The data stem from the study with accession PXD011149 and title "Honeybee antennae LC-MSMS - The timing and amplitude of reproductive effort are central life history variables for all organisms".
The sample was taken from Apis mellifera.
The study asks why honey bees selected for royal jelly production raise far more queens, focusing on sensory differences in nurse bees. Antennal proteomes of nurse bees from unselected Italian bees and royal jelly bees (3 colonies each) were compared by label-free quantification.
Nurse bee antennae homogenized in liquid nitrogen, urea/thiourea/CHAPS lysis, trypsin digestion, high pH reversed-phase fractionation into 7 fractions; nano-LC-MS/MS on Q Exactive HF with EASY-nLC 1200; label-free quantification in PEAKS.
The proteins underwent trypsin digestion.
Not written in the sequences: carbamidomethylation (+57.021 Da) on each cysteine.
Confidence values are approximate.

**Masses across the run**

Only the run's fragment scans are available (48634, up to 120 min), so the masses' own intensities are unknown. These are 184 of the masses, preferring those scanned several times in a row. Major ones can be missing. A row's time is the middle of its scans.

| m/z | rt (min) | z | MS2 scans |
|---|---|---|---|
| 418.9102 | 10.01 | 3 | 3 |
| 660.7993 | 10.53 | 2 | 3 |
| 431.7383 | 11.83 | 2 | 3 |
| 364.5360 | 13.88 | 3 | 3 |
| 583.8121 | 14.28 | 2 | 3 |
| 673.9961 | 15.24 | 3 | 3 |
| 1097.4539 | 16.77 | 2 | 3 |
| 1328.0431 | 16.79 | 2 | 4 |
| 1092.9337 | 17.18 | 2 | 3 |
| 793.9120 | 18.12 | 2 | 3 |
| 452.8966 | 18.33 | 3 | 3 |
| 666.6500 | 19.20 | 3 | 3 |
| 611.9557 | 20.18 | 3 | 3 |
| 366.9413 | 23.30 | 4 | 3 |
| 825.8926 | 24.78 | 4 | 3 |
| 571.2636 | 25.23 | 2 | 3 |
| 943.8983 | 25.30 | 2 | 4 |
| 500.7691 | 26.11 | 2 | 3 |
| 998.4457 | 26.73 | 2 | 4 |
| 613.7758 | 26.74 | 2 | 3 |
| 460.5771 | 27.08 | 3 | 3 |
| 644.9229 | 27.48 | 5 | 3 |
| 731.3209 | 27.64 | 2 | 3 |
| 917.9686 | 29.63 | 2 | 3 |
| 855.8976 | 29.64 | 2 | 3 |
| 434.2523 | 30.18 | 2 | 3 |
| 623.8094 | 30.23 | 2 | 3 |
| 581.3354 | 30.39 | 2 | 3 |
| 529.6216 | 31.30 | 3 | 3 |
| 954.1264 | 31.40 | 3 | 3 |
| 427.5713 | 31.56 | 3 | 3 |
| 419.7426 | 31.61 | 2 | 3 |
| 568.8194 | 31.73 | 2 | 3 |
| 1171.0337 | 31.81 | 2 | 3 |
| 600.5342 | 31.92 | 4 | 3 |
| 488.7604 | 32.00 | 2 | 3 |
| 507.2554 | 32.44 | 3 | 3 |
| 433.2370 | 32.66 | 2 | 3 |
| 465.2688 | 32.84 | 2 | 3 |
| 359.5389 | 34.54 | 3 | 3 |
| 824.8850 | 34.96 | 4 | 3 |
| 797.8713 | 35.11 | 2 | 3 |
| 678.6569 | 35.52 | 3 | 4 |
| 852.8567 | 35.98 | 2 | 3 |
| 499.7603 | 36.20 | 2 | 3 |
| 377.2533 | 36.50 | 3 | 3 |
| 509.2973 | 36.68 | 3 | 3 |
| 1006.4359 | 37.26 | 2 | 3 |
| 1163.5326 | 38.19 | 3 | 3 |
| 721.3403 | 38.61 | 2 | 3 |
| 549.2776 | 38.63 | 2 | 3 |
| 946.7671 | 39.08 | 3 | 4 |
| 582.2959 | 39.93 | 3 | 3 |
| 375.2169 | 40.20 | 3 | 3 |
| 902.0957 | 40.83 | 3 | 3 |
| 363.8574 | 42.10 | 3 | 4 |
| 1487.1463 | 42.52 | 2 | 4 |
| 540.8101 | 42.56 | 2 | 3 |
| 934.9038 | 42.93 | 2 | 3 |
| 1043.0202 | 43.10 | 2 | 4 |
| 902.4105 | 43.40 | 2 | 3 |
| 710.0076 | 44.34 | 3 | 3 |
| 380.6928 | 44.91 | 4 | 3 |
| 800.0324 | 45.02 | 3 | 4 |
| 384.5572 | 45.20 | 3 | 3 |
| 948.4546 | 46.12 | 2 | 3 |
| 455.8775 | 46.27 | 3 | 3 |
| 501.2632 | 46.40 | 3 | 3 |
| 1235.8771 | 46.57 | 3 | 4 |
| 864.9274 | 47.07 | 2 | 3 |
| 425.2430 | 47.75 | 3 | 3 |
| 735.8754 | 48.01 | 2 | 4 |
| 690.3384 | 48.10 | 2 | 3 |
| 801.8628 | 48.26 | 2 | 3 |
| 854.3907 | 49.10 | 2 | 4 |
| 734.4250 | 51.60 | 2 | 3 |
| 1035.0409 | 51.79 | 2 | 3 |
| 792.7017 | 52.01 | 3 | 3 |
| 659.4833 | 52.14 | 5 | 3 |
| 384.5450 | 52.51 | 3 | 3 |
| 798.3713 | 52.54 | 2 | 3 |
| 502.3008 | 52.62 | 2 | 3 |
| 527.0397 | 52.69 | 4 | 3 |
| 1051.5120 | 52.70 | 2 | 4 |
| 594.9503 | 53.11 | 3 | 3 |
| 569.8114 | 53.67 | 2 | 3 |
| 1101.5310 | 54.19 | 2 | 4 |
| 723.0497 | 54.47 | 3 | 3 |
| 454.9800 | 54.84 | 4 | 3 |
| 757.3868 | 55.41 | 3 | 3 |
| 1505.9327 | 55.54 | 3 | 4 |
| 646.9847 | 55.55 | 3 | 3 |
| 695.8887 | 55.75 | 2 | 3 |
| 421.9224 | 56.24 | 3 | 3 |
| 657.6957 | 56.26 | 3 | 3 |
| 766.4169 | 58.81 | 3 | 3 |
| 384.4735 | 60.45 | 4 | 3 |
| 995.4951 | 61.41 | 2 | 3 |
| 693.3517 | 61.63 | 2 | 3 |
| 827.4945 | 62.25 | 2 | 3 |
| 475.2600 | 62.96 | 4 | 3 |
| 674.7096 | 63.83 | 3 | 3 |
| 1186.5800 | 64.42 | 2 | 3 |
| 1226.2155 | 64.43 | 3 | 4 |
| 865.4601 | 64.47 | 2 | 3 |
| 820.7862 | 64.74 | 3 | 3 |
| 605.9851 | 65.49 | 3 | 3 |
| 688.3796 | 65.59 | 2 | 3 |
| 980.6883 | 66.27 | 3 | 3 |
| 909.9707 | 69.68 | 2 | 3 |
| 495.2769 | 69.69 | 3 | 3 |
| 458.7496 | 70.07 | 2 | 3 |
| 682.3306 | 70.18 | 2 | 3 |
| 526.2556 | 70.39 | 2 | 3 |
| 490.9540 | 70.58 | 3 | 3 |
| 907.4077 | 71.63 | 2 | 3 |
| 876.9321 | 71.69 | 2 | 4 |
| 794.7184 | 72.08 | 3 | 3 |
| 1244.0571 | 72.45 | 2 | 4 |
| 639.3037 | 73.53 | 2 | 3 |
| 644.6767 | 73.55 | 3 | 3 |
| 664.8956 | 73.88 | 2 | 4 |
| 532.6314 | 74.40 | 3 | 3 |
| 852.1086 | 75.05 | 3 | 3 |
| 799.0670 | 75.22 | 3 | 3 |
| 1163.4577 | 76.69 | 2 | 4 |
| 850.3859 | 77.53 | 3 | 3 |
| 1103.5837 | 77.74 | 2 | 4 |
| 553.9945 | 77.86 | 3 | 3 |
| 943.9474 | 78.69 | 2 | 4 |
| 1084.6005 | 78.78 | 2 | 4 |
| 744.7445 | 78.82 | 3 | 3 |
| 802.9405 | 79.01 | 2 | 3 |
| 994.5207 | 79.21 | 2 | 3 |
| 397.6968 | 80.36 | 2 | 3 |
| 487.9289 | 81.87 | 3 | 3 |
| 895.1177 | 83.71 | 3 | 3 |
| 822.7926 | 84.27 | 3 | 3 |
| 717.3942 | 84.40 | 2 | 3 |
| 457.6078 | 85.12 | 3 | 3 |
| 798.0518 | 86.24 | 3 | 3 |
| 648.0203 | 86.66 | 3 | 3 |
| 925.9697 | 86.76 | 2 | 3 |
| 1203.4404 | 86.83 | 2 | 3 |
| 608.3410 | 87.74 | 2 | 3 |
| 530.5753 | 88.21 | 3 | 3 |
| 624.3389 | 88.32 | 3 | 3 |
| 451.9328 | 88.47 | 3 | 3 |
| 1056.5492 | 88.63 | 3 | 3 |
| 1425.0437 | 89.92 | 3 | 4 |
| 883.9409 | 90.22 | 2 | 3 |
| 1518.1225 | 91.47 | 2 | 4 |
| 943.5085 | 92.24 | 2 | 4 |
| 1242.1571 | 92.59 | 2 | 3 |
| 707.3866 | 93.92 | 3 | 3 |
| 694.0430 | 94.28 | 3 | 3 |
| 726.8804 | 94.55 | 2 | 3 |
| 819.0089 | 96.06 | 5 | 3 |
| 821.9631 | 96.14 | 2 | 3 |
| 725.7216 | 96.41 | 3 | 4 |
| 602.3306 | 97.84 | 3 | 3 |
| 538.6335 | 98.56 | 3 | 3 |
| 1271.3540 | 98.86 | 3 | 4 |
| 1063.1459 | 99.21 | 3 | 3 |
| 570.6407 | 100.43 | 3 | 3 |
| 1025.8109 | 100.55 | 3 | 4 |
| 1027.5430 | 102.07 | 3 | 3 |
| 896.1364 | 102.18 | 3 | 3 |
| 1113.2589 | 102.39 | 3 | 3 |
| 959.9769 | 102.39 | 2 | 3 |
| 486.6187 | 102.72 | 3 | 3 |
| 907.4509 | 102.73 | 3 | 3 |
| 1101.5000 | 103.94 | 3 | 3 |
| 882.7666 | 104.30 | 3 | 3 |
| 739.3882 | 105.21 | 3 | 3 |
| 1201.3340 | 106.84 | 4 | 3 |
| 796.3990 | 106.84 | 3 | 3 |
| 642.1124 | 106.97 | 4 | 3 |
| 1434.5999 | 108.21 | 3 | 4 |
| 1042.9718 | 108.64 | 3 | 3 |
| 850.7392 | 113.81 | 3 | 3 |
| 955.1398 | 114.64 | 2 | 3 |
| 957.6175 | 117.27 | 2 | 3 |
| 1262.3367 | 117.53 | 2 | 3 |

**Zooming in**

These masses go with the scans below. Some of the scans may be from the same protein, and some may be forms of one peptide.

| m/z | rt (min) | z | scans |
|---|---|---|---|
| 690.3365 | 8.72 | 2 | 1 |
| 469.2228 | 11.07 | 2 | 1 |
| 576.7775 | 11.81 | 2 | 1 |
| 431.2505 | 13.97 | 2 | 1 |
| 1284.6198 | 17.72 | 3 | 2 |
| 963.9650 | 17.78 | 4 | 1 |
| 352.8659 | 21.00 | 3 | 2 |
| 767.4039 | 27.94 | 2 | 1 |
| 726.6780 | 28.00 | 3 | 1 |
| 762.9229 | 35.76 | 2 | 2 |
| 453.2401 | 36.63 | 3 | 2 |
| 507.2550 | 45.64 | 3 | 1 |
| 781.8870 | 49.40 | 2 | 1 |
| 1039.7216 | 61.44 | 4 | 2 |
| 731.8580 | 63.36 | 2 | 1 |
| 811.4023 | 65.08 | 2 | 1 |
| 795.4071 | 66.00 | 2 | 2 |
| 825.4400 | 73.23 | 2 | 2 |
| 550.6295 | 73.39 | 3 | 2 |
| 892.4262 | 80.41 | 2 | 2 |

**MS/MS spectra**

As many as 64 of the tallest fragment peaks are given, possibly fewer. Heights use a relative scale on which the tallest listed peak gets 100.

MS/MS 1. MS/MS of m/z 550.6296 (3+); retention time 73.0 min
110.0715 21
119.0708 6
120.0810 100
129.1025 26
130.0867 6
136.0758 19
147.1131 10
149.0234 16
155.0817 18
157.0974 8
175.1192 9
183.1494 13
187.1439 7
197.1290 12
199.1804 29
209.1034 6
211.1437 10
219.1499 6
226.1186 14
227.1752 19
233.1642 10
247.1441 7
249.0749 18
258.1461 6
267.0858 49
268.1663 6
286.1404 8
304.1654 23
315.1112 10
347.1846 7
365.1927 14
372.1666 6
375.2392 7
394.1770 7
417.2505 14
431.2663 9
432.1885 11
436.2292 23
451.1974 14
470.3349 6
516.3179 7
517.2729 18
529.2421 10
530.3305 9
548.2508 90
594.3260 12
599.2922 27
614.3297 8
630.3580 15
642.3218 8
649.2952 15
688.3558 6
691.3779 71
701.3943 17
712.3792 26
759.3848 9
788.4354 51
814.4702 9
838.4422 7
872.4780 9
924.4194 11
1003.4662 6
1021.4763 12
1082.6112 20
Candidate peptides:
1. IIVFGVPGAFTPGCSK (confident, 99%)
From: Peroxiredoxin-5 (LOC552429, A0A7M7RAC3)
Fragment assignments: 120.0810 imm. F; 548.2508 y5; 199.1804 a2; 129.1025 y1-H2O; 304.1654 VFG internal; 227.1752 b2; 649.2952 y6; 226.1186 PGA internal; 451.1974 y4; 417.2505 IVFG internal; 1021.4763 y10; 924.4194 y9; 315.1112 PGC internal; 147.1131 y1; 530.3305 b5; 394.1770 y3; 130.0867 y1-NH3; 1003.4662 y10-H2O
Likely co-fragmented peptide: NLHAYLFPPYGNIK [z=3] - 365.1927 b3; 436.2292 b4; 594.3260 y5; 599.2922 b5; 691.3779 y6; 712.3792 b6

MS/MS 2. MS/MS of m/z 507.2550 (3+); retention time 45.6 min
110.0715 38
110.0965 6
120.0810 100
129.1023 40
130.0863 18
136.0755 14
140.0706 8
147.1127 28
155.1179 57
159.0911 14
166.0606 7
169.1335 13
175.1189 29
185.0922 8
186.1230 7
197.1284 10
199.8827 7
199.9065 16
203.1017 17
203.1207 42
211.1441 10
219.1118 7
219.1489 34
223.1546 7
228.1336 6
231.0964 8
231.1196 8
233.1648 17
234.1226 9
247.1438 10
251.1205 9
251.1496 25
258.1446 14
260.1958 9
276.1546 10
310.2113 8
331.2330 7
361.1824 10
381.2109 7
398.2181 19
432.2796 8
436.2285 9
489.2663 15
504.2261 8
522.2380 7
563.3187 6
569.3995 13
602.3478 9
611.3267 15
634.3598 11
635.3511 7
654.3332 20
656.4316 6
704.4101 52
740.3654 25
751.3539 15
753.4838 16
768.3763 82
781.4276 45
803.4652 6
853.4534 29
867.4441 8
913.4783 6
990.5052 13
Candidate peptides:
1. TELDAHLEHLADR (confident, 99%)
From: Endophilin-B1 isoform X1 (LOC551100, A0A7M7GJR5)
Fragment assignments: 110.0715 imm. H; 175.1189 y1; 853.4534 y7; 740.3654 y6; 203.1017 a2; 611.3267 y5; 990.5052 y8; 361.1824 y3; 231.0964 b2

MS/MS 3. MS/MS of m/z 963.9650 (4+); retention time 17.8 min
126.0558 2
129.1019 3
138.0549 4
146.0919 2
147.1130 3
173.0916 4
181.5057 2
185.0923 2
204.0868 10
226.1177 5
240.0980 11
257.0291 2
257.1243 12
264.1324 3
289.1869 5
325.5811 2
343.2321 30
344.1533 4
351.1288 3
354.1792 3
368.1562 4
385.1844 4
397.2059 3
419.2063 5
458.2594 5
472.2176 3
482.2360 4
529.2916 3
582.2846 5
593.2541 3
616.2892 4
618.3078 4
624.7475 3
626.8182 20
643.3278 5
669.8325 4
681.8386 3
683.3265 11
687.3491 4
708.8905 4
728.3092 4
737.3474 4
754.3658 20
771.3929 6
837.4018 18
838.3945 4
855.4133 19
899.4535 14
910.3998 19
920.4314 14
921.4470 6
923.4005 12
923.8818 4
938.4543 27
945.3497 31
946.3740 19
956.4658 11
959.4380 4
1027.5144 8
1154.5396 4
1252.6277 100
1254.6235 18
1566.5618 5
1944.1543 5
Candidate peptides:
1. TAPPTTNATATTPTTTSQQQSQQQQPQQQQNADPVK as its M+2 isotope (unlikely, 20%)
2. TAPPTTNATATTPTTTSQQQ[Deamidated]SQQQQPQQQQNADPVK as its M+1 isotope (unlikely, 10%)
3. TAPPTTNATATTPTTTSQQQSQQ[Deamidated]QQPQQQQNADPVK as its M+1 isotope (unlikely, 10%)
4. TAPPTTNATATTPTTTSQQ[Deamidated]QSQQQQPQQQQNADPVK as its M+1 isotope (unlikely, 10%)
Deamidation and a 13C precursor both add about 1 Da.
From: Zinc finger RNA-binding protein isoform X1 (552046, A0A7M7GMW9), if the peptide is right
Fragment assignments for the leading candidate: 1252.6277 y11; 343.2321 y3; 754.3658 b8; 626.8182 y11++; 855.4133 b9; 837.4018 b9-H2O; 899.4535 y8; 257.1243 QQ internal; 683.3265 b7; 1027.5144 b11; 771.3929 y7; 226.1177 QP internal; 643.3278 y6; 582.2846 PPTTNA internal; 458.2594 y4; 737.3474 b8-NH3; 344.1533 SQQ internal; 173.0916 b2; 482.2360 QQQP internal; 838.3945 b9-NH3; 618.3078 y11-NH3++; 616.2892 PTTTSQ internal; 529.2916 y5; 147.1130 y1; 681.8386 y12-H2O++; 129.1019 y1-H2O; 397.2059 PPTT internal

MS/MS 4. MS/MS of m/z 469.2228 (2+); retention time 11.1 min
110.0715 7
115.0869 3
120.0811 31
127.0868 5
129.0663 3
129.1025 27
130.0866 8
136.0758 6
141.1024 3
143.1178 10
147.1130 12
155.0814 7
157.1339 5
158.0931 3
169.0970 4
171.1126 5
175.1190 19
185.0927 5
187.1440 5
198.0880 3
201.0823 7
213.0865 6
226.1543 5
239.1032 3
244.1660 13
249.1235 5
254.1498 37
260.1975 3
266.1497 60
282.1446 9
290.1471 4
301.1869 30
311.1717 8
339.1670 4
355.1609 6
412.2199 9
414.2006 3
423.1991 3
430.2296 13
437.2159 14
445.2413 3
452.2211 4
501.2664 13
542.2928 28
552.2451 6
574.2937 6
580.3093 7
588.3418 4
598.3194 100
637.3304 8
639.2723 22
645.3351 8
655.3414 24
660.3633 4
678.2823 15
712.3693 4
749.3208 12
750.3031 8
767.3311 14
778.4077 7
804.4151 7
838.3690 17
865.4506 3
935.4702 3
Candidate peptides:
1. VAQSDFDR (confident, 99%)
From: Endophilin-B1 isoform X1 (LOC551100, A0A7M7GJR5)
Fragment assignments: 120.0811 imm. F; 639.2723 y5; 175.1190 y1; 838.3690 y7; 437.2159 y3; 767.3311 y6; 749.3208 y6-H2O; 143.1178 a2; 282.1446 b3-NH3; 750.3031 y6-NH3; 552.2451 y4; 171.1126 b2; 290.1471 y2; 158.0931 y1-NH3

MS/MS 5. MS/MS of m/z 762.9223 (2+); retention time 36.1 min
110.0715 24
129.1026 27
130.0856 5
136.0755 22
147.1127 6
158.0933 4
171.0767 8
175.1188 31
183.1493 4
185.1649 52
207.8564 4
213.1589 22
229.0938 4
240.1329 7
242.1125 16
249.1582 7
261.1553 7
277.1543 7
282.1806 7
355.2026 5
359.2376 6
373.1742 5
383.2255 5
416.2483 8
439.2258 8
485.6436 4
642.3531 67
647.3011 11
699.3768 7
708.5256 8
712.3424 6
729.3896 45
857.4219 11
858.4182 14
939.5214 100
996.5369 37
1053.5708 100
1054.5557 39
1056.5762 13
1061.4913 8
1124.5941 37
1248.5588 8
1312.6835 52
Candidate peptides:
1. VISTAGGPLSPGEALR (confident, 99%)
From: Zinc finger RNA-binding protein isoform X1 (552046, A0A7M7GMW9)
Fragment assignments: 1053.5708 y11; 939.5214 y9; 642.3531 y6; 1312.6835 y14; 185.1649 a2; 729.3896 y7; 996.5369 y10; 1124.5941 y12; 175.1188 y1; 213.1589 b2; 242.1125 SPG internal; 282.1806 b3-H2O; 359.2376 y3; 383.2255 b4-H2O; 158.0933 y1-NH3

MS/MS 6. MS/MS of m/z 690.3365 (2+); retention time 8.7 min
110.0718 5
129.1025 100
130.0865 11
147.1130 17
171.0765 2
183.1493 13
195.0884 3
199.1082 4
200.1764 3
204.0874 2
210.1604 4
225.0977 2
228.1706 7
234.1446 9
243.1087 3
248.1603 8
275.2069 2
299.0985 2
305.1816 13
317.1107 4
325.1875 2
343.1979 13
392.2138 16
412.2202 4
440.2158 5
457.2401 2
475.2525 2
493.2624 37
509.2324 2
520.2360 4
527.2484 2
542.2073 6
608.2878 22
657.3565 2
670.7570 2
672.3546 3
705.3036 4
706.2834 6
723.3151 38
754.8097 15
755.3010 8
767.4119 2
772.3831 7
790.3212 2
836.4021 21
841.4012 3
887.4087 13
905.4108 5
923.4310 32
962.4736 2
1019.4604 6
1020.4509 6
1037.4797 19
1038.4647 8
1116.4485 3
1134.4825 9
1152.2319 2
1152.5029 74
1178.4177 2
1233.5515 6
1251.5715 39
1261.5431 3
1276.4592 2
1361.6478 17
Candidate peptides:
1. KVDNSIDDTSGTK (confident, 99%)
From: Proteasome activator complex subunit 3 (LOC410403, A0A7M7R4B7)
Fragment assignments: 129.1025 y1-H2O; 1152.5029 y11; 1251.5715 y12; 723.3151 y7; 493.2624 y5; 923.4310 y9; 608.2878 y6; 836.4021 y8; 1037.4797 y10; 147.1130 y1; 392.2138 y4; 343.1979 b3; 887.4087 b8; 305.1816 y3; 130.0865 y1-NH3; 1134.4825 y11-H2O; 248.1603 y2; 228.1706 b2; 772.3831 b7; 706.2834 y7-NH3; 1233.5515 b12; 1020.4509 y10-NH3; 1019.4604 y10-H2O; 440.2158 b4-NH3; 705.3036 y7-H2O; 210.1604 b2-H2O; 317.1107 DNS internal; 200.1764 a2; 457.2401 b4; 657.3565 b6; 299.0985 DNS-H2O internal; 325.1875 b3-H2O; 527.2484 b5-NH3; 475.2525 y5-H2O

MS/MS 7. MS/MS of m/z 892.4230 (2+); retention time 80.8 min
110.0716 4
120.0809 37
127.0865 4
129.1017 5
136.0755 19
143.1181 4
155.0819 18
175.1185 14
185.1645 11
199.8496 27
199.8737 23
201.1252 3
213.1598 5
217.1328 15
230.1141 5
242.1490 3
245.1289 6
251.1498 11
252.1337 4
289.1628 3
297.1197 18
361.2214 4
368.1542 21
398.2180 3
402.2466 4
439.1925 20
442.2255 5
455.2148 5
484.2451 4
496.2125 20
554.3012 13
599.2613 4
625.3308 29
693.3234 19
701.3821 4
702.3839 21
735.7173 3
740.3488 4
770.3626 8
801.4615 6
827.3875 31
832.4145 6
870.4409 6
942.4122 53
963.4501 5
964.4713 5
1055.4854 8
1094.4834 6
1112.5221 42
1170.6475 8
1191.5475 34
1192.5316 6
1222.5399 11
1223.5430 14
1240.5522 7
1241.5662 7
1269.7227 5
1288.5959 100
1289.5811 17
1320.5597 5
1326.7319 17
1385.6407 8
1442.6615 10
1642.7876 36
Candidate peptides:
1. PFPGPPPMMMFPGPQR (probable, 90%)
From: Zinc finger RNA-binding protein isoform X1 (552046, A0A7M7GMW9)
Fragment assignments: 1288.5959 y11; 120.0809 imm. F; 1191.5475 y10; 693.3234 y12++; 217.1328 a2; 175.1185 y1; 554.3012 y5; 1442.6615 y13; 770.3626 y14++; 1385.6407 y12; 1094.4834 y9; 245.1289 b2; 832.4145 y7; 963.4501 y8; 252.1337 PGP internal; 701.3821 y6

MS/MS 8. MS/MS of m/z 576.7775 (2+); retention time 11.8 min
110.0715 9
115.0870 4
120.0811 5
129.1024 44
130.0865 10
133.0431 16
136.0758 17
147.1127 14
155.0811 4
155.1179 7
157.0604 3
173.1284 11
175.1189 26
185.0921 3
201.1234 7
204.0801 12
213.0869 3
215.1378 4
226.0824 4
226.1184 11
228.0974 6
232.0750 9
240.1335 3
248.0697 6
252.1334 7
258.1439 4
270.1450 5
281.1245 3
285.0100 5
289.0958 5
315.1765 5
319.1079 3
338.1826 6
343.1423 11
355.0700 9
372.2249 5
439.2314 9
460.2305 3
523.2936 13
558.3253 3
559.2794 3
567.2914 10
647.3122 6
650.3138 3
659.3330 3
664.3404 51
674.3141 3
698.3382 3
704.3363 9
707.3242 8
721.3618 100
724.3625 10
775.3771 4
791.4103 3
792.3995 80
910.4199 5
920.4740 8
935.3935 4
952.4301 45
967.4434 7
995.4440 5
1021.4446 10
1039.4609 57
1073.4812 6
Candidate peptides:
1. ISCAGPQTYR (confident, 99%)
From: Zinc finger RNA-binding protein isoform X1 (552046, A0A7M7GMW9)
Fragment assignments: 721.3618 y6; 792.3995 y7; 1039.4609 y9; 664.3404 y5; 952.4301 y8; 175.1189 y1; 136.0758 imm. Y; 133.0431 imm. C(cam); 204.0801 CA-CO internal; 343.1423 b3-H2O; 226.1184 PQ internal; 173.1284 a2; 1021.4446 y9-H2O; 567.2914 y4; 439.2314 y3; 232.0750 CA internal; 704.3363 y6-NH3; 201.1234 b2; 338.1826 y2; 647.3122 y5-NH3; 248.0697 SC internal; 289.0958 CAG internal; 155.0811 GP internal; 775.3771 y7-NH3; 319.1079 SCA internal

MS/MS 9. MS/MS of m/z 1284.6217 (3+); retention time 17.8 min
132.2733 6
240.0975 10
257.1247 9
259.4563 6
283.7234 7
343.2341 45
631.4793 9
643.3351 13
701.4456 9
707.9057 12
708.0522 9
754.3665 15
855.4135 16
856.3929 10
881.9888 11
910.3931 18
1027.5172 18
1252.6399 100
Candidate peptides:
1. TAPPTTNATATTPTTTSQQQSQQQQPQQQQNADPVK as its M+1 isotope (possible, 60%)
From: Zinc finger RNA-binding protein isoform X1 (552046, A0A7M7GMW9), if the peptide is right
Fragment assignments: 1252.6399 y11; 343.2341 y3; 1027.5172 b11; 855.4135 b9; 754.3665 b8; 643.3351 y6; 257.1247 QQ internal

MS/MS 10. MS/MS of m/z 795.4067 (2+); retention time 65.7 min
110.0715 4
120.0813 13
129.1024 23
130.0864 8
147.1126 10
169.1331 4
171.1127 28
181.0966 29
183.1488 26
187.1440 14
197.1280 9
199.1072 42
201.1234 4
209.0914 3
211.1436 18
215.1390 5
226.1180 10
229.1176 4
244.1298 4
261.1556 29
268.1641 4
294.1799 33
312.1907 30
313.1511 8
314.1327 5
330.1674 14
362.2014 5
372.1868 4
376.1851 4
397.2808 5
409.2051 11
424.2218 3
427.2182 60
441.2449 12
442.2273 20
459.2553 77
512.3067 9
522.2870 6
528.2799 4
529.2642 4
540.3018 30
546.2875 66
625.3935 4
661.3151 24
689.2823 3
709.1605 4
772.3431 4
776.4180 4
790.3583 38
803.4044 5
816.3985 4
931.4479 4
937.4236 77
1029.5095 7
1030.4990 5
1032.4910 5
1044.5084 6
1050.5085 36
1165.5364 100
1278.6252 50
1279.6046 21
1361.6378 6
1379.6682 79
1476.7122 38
Candidate peptides:
1. IPTIDLFEDSPTNK (confident, 99%)
From: Peroxiredoxin-5 (LOC552429, A0A7M7RAC3)
Fragment assignments: 1165.5364 y10; 1379.6682 y12; 937.4236 y8; 459.2553 y4; 546.2875 y5; 427.2182 PTID internal; 1278.6252 y11; 199.1072 PT internal; 790.3583 y7; 1476.7122 y13; 1050.5085 y9; 294.1799 b3-H2O; 540.3018 b5; 312.1907 b3; 261.1556 y2; 181.0966 PT-H2O internal; 171.1127 PT-CO internal; 183.1488 a2; 661.3151 y6; 129.1024 y1-H2O; 442.2273 y4-NH3; 211.1436 b2; 187.1440 TI-CO internal; 330.1674 TID internal; 120.0813 imm. F; 441.2449 y4-H2O; 147.1126 y1; 512.3067 a5; 197.1280 TI-H2O internal; 130.0864 y1-NH3; 313.1511 PTN internal; 522.2870 b5-H2O; 1032.4910 y9-H2O; 362.2014 y3; 215.1390 TI internal; 529.2642 y5-NH3; 772.3431 y7-H2O; 229.1176 ID internal; 244.1298 y2-NH3; 528.2799 y5-H2O; 201.1234 ID-CO internal; 376.1851 DLF internal

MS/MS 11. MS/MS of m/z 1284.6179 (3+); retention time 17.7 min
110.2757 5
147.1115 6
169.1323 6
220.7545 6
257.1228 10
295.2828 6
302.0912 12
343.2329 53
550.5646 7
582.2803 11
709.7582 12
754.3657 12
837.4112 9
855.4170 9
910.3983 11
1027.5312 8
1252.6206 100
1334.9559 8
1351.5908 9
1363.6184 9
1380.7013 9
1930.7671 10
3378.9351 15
Candidate peptides:
1. TAPPTTNATATTPTTTSQQQSQQQQPQQQQNADPVK as its M+1 isotope (unlikely, 35%)
From: Zinc finger RNA-binding protein isoform X1 (552046, A0A7M7GMW9), if the peptide is right
Fragment assignments: 1252.6206 y11; 343.2329 y3; 754.3657 b8; 257.1228 QQ internal; 855.4170 b9; 1380.7013 y12; 837.4112 b9-H2O; 1027.5312 y9; 147.1115 y1

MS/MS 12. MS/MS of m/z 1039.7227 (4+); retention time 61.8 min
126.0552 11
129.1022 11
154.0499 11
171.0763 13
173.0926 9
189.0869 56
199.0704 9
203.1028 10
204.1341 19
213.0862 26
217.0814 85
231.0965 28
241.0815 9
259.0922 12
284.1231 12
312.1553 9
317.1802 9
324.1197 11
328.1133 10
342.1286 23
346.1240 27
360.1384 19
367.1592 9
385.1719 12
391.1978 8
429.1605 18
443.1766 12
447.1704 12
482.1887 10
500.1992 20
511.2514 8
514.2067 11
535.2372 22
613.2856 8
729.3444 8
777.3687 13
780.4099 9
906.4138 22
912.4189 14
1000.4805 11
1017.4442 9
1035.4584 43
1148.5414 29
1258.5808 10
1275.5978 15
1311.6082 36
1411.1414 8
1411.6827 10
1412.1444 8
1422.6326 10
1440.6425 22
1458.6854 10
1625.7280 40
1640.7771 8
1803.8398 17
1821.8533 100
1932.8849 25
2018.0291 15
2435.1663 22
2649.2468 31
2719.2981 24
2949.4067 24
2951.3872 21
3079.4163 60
Candidate peptides:
1. SEETATEETVEETAVDEKDIQPVGQEYIEENKSEDGK (probable, 90%)
From: Zinc finger RNA-binding protein isoform X1 (552046, A0A7M7GMW9)
Fragment assignments: 1821.8533 y16; 217.0814 b2; 3079.4163 y27; 189.0869 a2; 1035.4584 y9; 1625.7280 y14; 1311.6082 y11; 2649.2468 y23; 1148.5414 y10; 231.0965 ET internal; 346.1240 b3; 213.0862 ET-H2O internal; 1932.8849 y17-NH3; 342.1286 EET-H2O internal; 906.4138 y8; 1440.6425 y12; 535.2372 y5; 2435.1663 y21; 500.1992 b5-H2O; 360.1384 EET internal; 204.1341 y2; 429.1605 b4-H2O; 1803.8398 y16-H2O; 1275.5978 y22++; 777.3687 y7; 259.0922 EE internal; 447.1704 b4; 129.1022 y1-H2O; 1422.6326 y12-H2O; 328.1133 b3-H2O; 203.1028 ET-CO internal; 1017.4442 y9-H2O; 199.0704 b2-H2O; 241.0815 EE-H2O internal; 173.0926 TA internal; 511.2514 PVGQE internal

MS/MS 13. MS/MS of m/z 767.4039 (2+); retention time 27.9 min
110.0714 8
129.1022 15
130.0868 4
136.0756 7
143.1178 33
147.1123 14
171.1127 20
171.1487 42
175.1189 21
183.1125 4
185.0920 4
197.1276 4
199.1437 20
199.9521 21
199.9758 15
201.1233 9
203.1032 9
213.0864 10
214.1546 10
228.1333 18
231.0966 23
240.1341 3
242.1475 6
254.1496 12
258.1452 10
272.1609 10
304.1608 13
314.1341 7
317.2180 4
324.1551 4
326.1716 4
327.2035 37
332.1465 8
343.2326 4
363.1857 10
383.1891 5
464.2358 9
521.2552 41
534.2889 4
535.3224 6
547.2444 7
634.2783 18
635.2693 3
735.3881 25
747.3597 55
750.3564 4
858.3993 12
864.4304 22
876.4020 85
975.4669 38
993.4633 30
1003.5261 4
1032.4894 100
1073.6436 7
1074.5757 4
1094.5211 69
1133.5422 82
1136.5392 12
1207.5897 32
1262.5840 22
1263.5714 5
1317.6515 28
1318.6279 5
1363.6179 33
Candidate peptides:
1. VVQLTEETLGTSEK (confident, 99%)
From: Endophilin-B1 isoform X1 (LOC551100, A0A7M7GJR5)
Fragment assignments: 1094.5211 y10; 171.1487 a2; 521.2552 y5; 975.4669 y9-H2O; 327.2035 b3; 1207.5897 y11; 993.4633 y9; 1317.6515 y12-H2O; 735.3881 y7; 864.4304 y8; 199.1437 b2; 129.1022 y1-H2O; 147.1123 y1; 363.1857 y3; 258.1452 y2-H2O; 464.2358 y4; 1318.6279 y12-NH3; 130.0868 y1-NH3
Likely co-fragmented peptide: AVTETGVELSNEER [z=2] - 171.1127 b2; 175.1189 y1; 272.1609 b3; 304.1608 y2; 547.2444 y4; 634.2783 y5; 747.3597 y6; 876.4020 y7; 1032.4894 y9; 1133.5422 y10; 1262.5840 y11

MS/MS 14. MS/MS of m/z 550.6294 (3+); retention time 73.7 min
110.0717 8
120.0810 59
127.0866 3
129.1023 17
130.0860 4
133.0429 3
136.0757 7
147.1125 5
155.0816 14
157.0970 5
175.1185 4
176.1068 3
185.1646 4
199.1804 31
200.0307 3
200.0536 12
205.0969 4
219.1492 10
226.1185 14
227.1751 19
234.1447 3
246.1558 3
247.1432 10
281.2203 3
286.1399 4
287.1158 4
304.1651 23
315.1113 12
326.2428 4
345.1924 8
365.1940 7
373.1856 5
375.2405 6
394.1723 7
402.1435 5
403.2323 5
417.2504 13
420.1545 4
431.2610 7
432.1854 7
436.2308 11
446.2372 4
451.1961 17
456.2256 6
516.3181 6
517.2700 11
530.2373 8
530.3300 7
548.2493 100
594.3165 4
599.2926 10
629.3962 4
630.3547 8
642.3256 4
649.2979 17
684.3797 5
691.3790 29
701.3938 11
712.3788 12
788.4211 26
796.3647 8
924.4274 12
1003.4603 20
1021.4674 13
Same precursor as scan 1. Shared peaks include scan 1's b5, y1, y3, y4, y5, y6, y9 and y10.
Candidate peptides:
1. IIVFGVPGAFTPGCSK (confident, 99%)
From: Peroxiredoxin-5 (LOC552429, A0A7M7RAC3)
Fragment assignments: 548.2493 y5; 120.0810 imm. F; 199.1804 a2; 304.1651 VFG internal; 1003.4603 y10-H2O; 227.1751 b2; 451.1961 y4; 129.1023 y1-H2O; 649.2979 y6; 226.1185 PGA internal; 155.0816 PG internal; 417.2504 IVFG internal; 1021.4674 y10; 315.1113 PGC internal; 924.4274 y9; 219.1492 VF-CO internal; 247.1432 VF internal; 796.3647 y7; 530.2373 y5-H2O; 530.3300 b5; 394.1723 y3; 373.1856 PGAF internal; 147.1125 y1; 157.0970 GV internal; 402.1435 PGCS internal; 403.2323 VFGV internal; 205.0969 FG internal; 629.3962 b6; 130.0860 y1-NH3; 326.2428 b3; 234.1447 y2; 127.0866 PG-CO internal; 133.0429 imm. C(cam)
Likely co-fragmented peptide: NLHAYLFPPYGNIK [z=3] - 365.1940 b3; 431.2610 y4; 436.2308 b4; 599.2926 b5; 691.3790 y6; 712.3788 b6

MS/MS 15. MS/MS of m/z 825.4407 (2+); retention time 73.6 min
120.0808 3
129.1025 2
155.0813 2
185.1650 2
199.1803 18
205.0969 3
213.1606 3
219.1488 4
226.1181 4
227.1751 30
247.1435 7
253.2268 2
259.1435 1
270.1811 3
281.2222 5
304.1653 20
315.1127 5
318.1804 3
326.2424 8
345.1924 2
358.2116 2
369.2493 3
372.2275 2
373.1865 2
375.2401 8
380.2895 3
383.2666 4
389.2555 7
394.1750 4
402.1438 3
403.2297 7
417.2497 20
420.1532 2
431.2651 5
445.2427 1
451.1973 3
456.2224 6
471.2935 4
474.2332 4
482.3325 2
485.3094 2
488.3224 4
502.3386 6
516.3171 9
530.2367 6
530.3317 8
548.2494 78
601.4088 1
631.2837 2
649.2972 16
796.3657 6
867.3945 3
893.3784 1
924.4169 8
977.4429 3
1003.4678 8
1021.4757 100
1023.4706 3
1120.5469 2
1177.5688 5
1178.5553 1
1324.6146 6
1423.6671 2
Same neutral mass as scan 1, at another charge. The peaks in common include that scan's b2, b5, y3, y4, y5, y6, y9 and y10.
Candidate peptides:
1. IIVFGVPGAFTPGCSK (confident, 99%)
From: Peroxiredoxin-5 (LOC552429, A0A7M7RAC3)
Fragment assignments: 1021.4757 y10; 548.2494 y5; 227.1751 b2; 417.2497 IVFG internal; 304.1653 VFG internal; 199.1803 a2; 649.2972 y6; 1003.4678 y10-H2O; 326.2424 b3; 530.3317 b5; 924.4169 y9; 247.1435 VF internal; 530.2367 y5-H2O; 796.3657 y7; 502.3386 a5; 315.1127 PGC internal; 1177.5688 y12; 394.1750 y3; 474.2332 PGAFT internal; 226.1181 PGA internal; 219.1488 VF-CO internal; 120.0808 imm. F; 213.1606 IV internal; 402.1438 PGCS internal; 867.3945 y8; 205.0969 FG internal; 451.1973 y4; 373.1865 PGAF internal; 631.2837 y6-H2O; 1120.5469 y11; 155.0813 PG internal; 129.1025 y1-H2O; 185.1650 IV-CO internal

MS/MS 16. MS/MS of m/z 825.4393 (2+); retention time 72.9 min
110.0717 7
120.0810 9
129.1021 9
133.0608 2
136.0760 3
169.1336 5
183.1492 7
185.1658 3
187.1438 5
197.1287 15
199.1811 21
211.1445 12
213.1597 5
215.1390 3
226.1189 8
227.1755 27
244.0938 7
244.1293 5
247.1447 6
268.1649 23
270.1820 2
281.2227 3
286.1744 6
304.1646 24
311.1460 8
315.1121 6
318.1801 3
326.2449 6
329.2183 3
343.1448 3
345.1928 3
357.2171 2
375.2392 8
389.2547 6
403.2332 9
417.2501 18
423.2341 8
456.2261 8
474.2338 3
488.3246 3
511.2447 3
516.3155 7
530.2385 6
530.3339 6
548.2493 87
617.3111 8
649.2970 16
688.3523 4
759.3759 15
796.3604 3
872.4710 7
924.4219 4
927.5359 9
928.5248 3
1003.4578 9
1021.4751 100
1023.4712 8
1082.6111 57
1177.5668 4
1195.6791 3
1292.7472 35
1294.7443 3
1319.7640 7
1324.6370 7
The same neutral mass as scan 14, in a different charge state. Shared peaks include that scan's b2, b3, b5, y5, y6, y7, y9 and y10.
Candidate peptides:
1. IIVFGVPGAFTPGCSK (confident, 99%)
From: Peroxiredoxin-5 (LOC552429, A0A7M7RAC3)
Fragment assignments: 1021.4751 y10; 548.2493 y5; 227.1755 b2; 304.1646 VFG internal; 199.1811 a2; 417.2501 IVFG internal; 649.2970 y6; 197.1287 VP internal; 129.1021 y1-H2O; 1003.4578 y10-H2O; 120.0810 imm. F; 403.2332 VFGV internal; 226.1189 PGA internal; 1324.6370 y13; 326.2449 b3; 530.3339 b5; 315.1121 PGC internal; 247.1447 VF internal; 530.2385 y5-H2O; 169.1336 VP-CO internal; 213.1597 IV internal; 1177.5668 y12; 924.4219 y9; 511.2447 y10++; 796.3604 y7; 474.2338 PGAFT internal; 185.1658 IV-CO internal

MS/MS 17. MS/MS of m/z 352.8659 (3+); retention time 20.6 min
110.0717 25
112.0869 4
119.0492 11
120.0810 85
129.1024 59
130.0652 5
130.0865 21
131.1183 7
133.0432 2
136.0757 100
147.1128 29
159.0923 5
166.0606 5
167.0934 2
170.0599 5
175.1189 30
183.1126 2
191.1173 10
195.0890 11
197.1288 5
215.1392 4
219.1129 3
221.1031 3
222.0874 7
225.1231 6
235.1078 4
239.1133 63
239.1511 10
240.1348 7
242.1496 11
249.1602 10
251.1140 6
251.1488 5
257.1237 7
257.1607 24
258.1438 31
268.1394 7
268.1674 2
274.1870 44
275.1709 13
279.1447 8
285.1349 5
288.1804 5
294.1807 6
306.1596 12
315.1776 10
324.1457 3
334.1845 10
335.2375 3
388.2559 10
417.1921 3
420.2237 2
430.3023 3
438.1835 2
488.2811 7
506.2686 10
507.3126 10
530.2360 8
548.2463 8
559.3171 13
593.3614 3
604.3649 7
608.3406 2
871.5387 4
Candidate peptides:
1. THLPGYIQK (confident, 99%)
From: Peroxiredoxin-5 (LOC552429, A0A7M7RAC3)
Fragment assignments: 136.0757 imm. Y; 239.1133 b2; 129.1024 y1-H2O; 258.1438 y2-NH3; 147.1128 y1; 110.0717 imm. H; 257.1607 y2-H2O; 130.0865 y1-NH3; 275.1709 y2; 506.2686 b5; 388.2559 y3; 334.1845 b3-H2O; 221.1031 b2-H2O; 608.3406 y5; 268.1674 LPG internal

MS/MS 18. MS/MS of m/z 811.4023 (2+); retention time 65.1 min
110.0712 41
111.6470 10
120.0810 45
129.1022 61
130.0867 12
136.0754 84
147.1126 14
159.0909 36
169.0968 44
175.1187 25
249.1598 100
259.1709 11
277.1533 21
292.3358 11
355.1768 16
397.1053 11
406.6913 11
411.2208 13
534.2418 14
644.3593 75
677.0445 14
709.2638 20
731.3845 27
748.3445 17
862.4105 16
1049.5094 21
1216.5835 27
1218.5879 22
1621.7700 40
Candidate peptides:
1. IYEPAWMSPEALSK (probable, 90%)
From: Integrin-linked protein kinase homolog pat-4 (413354, A0A7M7GYY7)
Fragment assignments: 249.1598 a2; 136.0754 imm. Y; 644.3593 y6; 129.1022 y1-H2O; 169.0968 PA internal; 159.0909 imm. W; 731.3845 y7; 1216.5835 y11; 277.1533 b2; 355.1768 PAW internal; 147.1126 y1; 411.2208 PEAL internal; 130.0867 y1-NH3

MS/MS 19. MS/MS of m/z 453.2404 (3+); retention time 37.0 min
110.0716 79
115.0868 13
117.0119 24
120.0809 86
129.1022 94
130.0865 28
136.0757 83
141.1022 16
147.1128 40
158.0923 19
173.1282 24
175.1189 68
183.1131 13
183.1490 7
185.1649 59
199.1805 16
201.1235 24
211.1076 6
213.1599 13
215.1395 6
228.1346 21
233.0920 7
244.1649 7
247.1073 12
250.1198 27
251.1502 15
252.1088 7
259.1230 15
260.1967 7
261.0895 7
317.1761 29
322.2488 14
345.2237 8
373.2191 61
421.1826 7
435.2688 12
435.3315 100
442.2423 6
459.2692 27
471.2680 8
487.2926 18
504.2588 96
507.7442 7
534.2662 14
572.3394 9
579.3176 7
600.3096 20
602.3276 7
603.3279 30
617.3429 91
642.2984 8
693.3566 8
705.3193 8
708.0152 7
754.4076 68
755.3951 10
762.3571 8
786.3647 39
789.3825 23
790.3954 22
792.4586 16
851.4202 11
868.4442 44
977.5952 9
Candidate peptides:
1. VLNYNHLMPTR (confident, 99%)
From: 60S ribosomal protein L27 (412266, A0A7M7GAD5)
Fragment assignments: 504.2588 y4; 617.3429 y5; 136.0757 imm. Y; 110.0716 imm. H; 175.1189 y1; 754.4076 y6; 373.2191 y3; 185.1649 a2; 868.4442 y7; 228.1346 LN internal; 158.0923 y1-NH3; 251.1502 HL internal; 213.1599 b2; 851.4202 y7-NH3; 507.7442 y8-NH3++; 252.1088 NH internal

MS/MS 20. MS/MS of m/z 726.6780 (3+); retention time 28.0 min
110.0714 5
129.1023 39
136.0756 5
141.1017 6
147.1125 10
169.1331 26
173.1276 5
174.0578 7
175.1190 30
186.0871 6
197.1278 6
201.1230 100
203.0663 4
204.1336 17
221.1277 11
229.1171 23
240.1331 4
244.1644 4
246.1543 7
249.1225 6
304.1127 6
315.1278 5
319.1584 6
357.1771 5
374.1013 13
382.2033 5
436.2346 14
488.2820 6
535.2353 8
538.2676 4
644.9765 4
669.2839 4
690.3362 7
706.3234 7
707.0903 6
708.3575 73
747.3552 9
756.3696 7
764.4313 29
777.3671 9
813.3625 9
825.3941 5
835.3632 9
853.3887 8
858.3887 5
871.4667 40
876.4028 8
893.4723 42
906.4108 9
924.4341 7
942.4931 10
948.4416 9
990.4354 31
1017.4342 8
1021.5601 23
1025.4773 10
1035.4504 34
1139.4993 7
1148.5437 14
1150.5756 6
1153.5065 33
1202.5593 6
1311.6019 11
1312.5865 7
Compared with scan 12, the neutral mass is about 1977.85 Da lighter. Shared peaks include that scan's y2, y5, y7, y8, y9, y10 and y11.
Candidate peptides:
1. DIQPVGQEYIEENKSEDGK (confident, 99%)
From: Zinc finger RNA-binding protein isoform X1 (552046, A0A7M7GMW9)
Fragment assignments: 201.1230 a2; 129.1023 y1-H2O; 1035.4504 y9; 229.1171 b2; 204.1336 y2; 1148.5437 y10; 1311.6019 y11; 147.1125 y1; 906.4108 y8; 777.3671 y7; 813.3625 y14++; 1017.4342 y9-H2O; 535.2353 y5; 319.1584 y3; 315.1278 GQE internal; 136.0756 imm. Y; 357.1771 b3
Likely co-fragmented peptide: SDTEKEYILEAR [z=2] - 175.1190 y1; 203.0663 b2; 246.1543 y2; 304.1127 b3; 488.2820 y4; 764.4313 y6; 893.4723 y7; 1021.5601 y8

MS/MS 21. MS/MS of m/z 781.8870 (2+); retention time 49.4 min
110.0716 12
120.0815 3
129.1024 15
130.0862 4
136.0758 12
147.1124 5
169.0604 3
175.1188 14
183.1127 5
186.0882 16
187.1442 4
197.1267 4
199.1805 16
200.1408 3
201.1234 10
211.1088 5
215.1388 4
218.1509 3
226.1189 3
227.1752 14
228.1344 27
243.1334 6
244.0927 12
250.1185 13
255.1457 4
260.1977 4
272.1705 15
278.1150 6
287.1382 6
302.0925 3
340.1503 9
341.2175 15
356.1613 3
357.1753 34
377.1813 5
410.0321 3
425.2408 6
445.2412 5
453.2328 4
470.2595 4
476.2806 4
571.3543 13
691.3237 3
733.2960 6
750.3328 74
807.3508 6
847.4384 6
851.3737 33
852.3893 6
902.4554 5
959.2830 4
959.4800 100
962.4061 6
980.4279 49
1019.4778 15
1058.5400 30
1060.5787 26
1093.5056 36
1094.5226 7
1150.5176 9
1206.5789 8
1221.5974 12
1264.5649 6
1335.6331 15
Candidate peptides:
1. LNELLETPGFCNR (confident, 99%)
From: Proteasome activator complex subunit 3 (LOC410403, A0A7M7R4B7)
Fragment assignments: 750.3328 y6; 980.4279 y8; 1093.5056 y9; 357.1753 b3; 851.3737 y7; 228.1344 b2; 199.1805 LL-CO internal; 1335.6331 y11; 227.1752 LL internal; 175.1188 y1; 244.0927 NE internal; 340.1503 b3-NH3; 1206.5789 y10; 962.4061 y8-H2O; 243.1334 EL internal; 211.1088 b2-NH3; 215.1388 EL-CO internal; 470.2595 b4; 453.2328 b4-NH3; 120.0815 imm. F; 200.1408 a2

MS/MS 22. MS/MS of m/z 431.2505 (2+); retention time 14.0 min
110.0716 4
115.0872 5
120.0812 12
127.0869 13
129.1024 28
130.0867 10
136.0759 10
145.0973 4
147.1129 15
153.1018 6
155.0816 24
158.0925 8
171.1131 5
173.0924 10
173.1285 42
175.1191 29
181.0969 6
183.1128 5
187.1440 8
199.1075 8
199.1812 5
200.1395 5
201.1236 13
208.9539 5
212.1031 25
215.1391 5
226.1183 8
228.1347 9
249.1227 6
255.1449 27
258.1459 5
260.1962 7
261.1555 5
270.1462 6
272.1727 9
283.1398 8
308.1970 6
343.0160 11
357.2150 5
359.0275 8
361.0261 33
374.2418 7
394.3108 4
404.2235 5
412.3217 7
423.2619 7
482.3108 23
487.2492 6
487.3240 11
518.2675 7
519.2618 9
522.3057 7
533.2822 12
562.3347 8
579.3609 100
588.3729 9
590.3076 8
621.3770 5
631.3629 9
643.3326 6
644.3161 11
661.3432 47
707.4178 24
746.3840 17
Candidate peptides:
1. GPGAPPIPR (confident, 99%)
From: Zinc finger RNA-binding protein isoform X1 (552046, A0A7M7GMW9)
Fragment assignments: 579.3609 y5; 175.1191 y1; 255.1449 y2-NH3; 212.1031 b3; 707.4178 y7; 155.0816 b2; 482.3108 y4; 127.0869 a2; 272.1727 y2; 226.1183 PGA internal; 158.0925 y1-NH3; 562.3347 y5-NH3; 283.1398 b4; 308.1970 PPI internal

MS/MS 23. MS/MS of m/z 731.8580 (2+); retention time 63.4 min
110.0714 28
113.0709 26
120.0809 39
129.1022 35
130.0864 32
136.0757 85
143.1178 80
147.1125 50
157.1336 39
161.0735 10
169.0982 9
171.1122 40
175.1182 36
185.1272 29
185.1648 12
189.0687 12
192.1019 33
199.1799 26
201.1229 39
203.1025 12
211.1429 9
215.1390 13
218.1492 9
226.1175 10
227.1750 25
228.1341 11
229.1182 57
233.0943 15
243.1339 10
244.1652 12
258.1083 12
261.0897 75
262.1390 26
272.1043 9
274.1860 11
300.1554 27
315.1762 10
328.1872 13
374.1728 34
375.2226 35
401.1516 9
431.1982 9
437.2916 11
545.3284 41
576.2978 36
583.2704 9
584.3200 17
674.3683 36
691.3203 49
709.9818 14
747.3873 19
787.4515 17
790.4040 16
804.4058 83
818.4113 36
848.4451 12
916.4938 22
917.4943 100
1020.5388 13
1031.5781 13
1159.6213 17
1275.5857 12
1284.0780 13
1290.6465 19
Candidate peptides:
1. GMTEQEIEGILDK (confident, 99%)
From: Cullin-3 (LOC552700, A0A7M7LNZ0)
Fragment assignments: 147.1125 y1; 545.3284 y5; 674.3683 y6; 129.1022 y1-H2O; 375.2226 y3; 130.0864 y1-NH3; 262.1390 y2; 916.4938 y8; 787.4515 y7; 189.0687 b2; 161.0735 a2; 272.1043 b3-H2O; 401.1516 b4-H2O
Likely co-fragmented peptide: AVMELLIDENSVK [z=2] - 171.1122 b2; 431.1982 b4; 576.2978 y5; 691.3203 y6; 804.4058 y7; 917.4943 y8; 1159.6213 y10

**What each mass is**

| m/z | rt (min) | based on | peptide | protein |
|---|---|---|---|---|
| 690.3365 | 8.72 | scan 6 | KVDNSIDDTSGTK | Proteasome activator complex subunit 3 (A0A7M7R4B7) |
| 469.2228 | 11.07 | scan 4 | VAQSDFDR | Endophilin-B1 isoform X1 (A0A7M7GJR5) |
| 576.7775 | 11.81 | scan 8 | ISCAGPQTYR | Zinc finger RNA-binding protein isoform X1 (A0A7M7GMW9) |
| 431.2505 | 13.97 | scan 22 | GPGAPPIPR | Zinc finger RNA-binding protein isoform X1 (A0A7M7GMW9) |
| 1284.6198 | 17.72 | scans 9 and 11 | TAPPTTNATATTPTTTSQQQSQQQQPQQQQNADPVK as its M+1 isotope (uncertain) | Zinc finger RNA-binding protein isoform X1 (A0A7M7GMW9), if the peptide is right |
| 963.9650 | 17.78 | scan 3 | TAPPTTNATATTPTTTSQQQSQQQQPQQQQNADPVK as its M+2 isotope (only a guess) | Zinc finger RNA-binding protein isoform X1 (A0A7M7GMW9), if the peptide is right |
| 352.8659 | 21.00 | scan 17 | THLPGYIQK | Peroxiredoxin-5 (A0A7M7RAC3) |
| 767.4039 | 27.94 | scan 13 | VVQLTEETLGTSEK | Endophilin-B1 isoform X1 (A0A7M7GJR5) |
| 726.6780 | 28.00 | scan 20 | DIQPVGQEYIEENKSEDGK | Zinc finger RNA-binding protein isoform X1 (A0A7M7GMW9) |
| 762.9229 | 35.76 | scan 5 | VISTAGGPLSPGEALR | Zinc finger RNA-binding protein isoform X1 (A0A7M7GMW9) |
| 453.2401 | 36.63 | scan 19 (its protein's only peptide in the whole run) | VLNYNHLMPTR | 60S ribosomal protein L27 (A0A7M7GAD5) (rests on one peptide) |
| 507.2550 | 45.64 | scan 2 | TELDAHLEHLADR | Endophilin-B1 isoform X1 (A0A7M7GJR5) |
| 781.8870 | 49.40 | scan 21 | LNELLETPGFCNR | Proteasome activator complex subunit 3 (A0A7M7R4B7) |
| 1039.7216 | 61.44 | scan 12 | SEETATEETVEETAVDEKDIQPVGQEYIEENKSEDGK | Zinc finger RNA-binding protein isoform X1 (A0A7M7GMW9) |
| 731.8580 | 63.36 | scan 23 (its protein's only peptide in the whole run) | GMTEQEIEGILDK | Cullin-3 (A0A7M7LNZ0) (rests on one peptide) |
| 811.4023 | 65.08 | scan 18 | IYEPAWMSPEALSK | Integrin-linked protein kinase homolog pat-4 (A0A7M7GYY7) |
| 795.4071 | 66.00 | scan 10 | IPTIDLFEDSPTNK | Peroxiredoxin-5 (A0A7M7RAC3) |
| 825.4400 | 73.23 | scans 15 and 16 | IIVFGVPGAFTPGCSK | Peroxiredoxin-5 (A0A7M7RAC3) |
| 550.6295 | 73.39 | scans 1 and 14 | IIVFGVPGAFTPGCSK | Peroxiredoxin-5 (A0A7M7RAC3) |
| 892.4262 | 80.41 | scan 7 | PFPGPPPMMMFPGPQR | Zinc finger RNA-binding protein isoform X1 (A0A7M7GMW9) |

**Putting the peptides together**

- Scans 1, 10, 14, 15, 16 and 17: 3 peptides of Peroxiredoxin-5 (LOC552429, A0A7M7RAC3). These scans cover residues 38-51 and 63-87 of its 185 residues.
- Scans 2, 4 and 13: 3 peptides of Endophilin-B1 isoform X1 (LOC551100, A0A7M7GJR5). These scans cover residues 19-45 and 206-213 of its 345 residues.
- Scans 5, 7, 8, 12, 20 and 22: 6 peptides of Zinc finger RNA-binding protein isoform X1 (552046, A0A7M7GMW9). These scans cover residues 261-270, 391-427, 540-564 and 872-887 of its 997 residues. Scans 3, 9 and 11 may belong here too.
- Scans 6 and 21: 2 peptides of Proteasome activator complex subunit 3 (LOC410403, A0A7M7R4B7). These scans cover residues 39-51 and 83-95 of its 249 residues.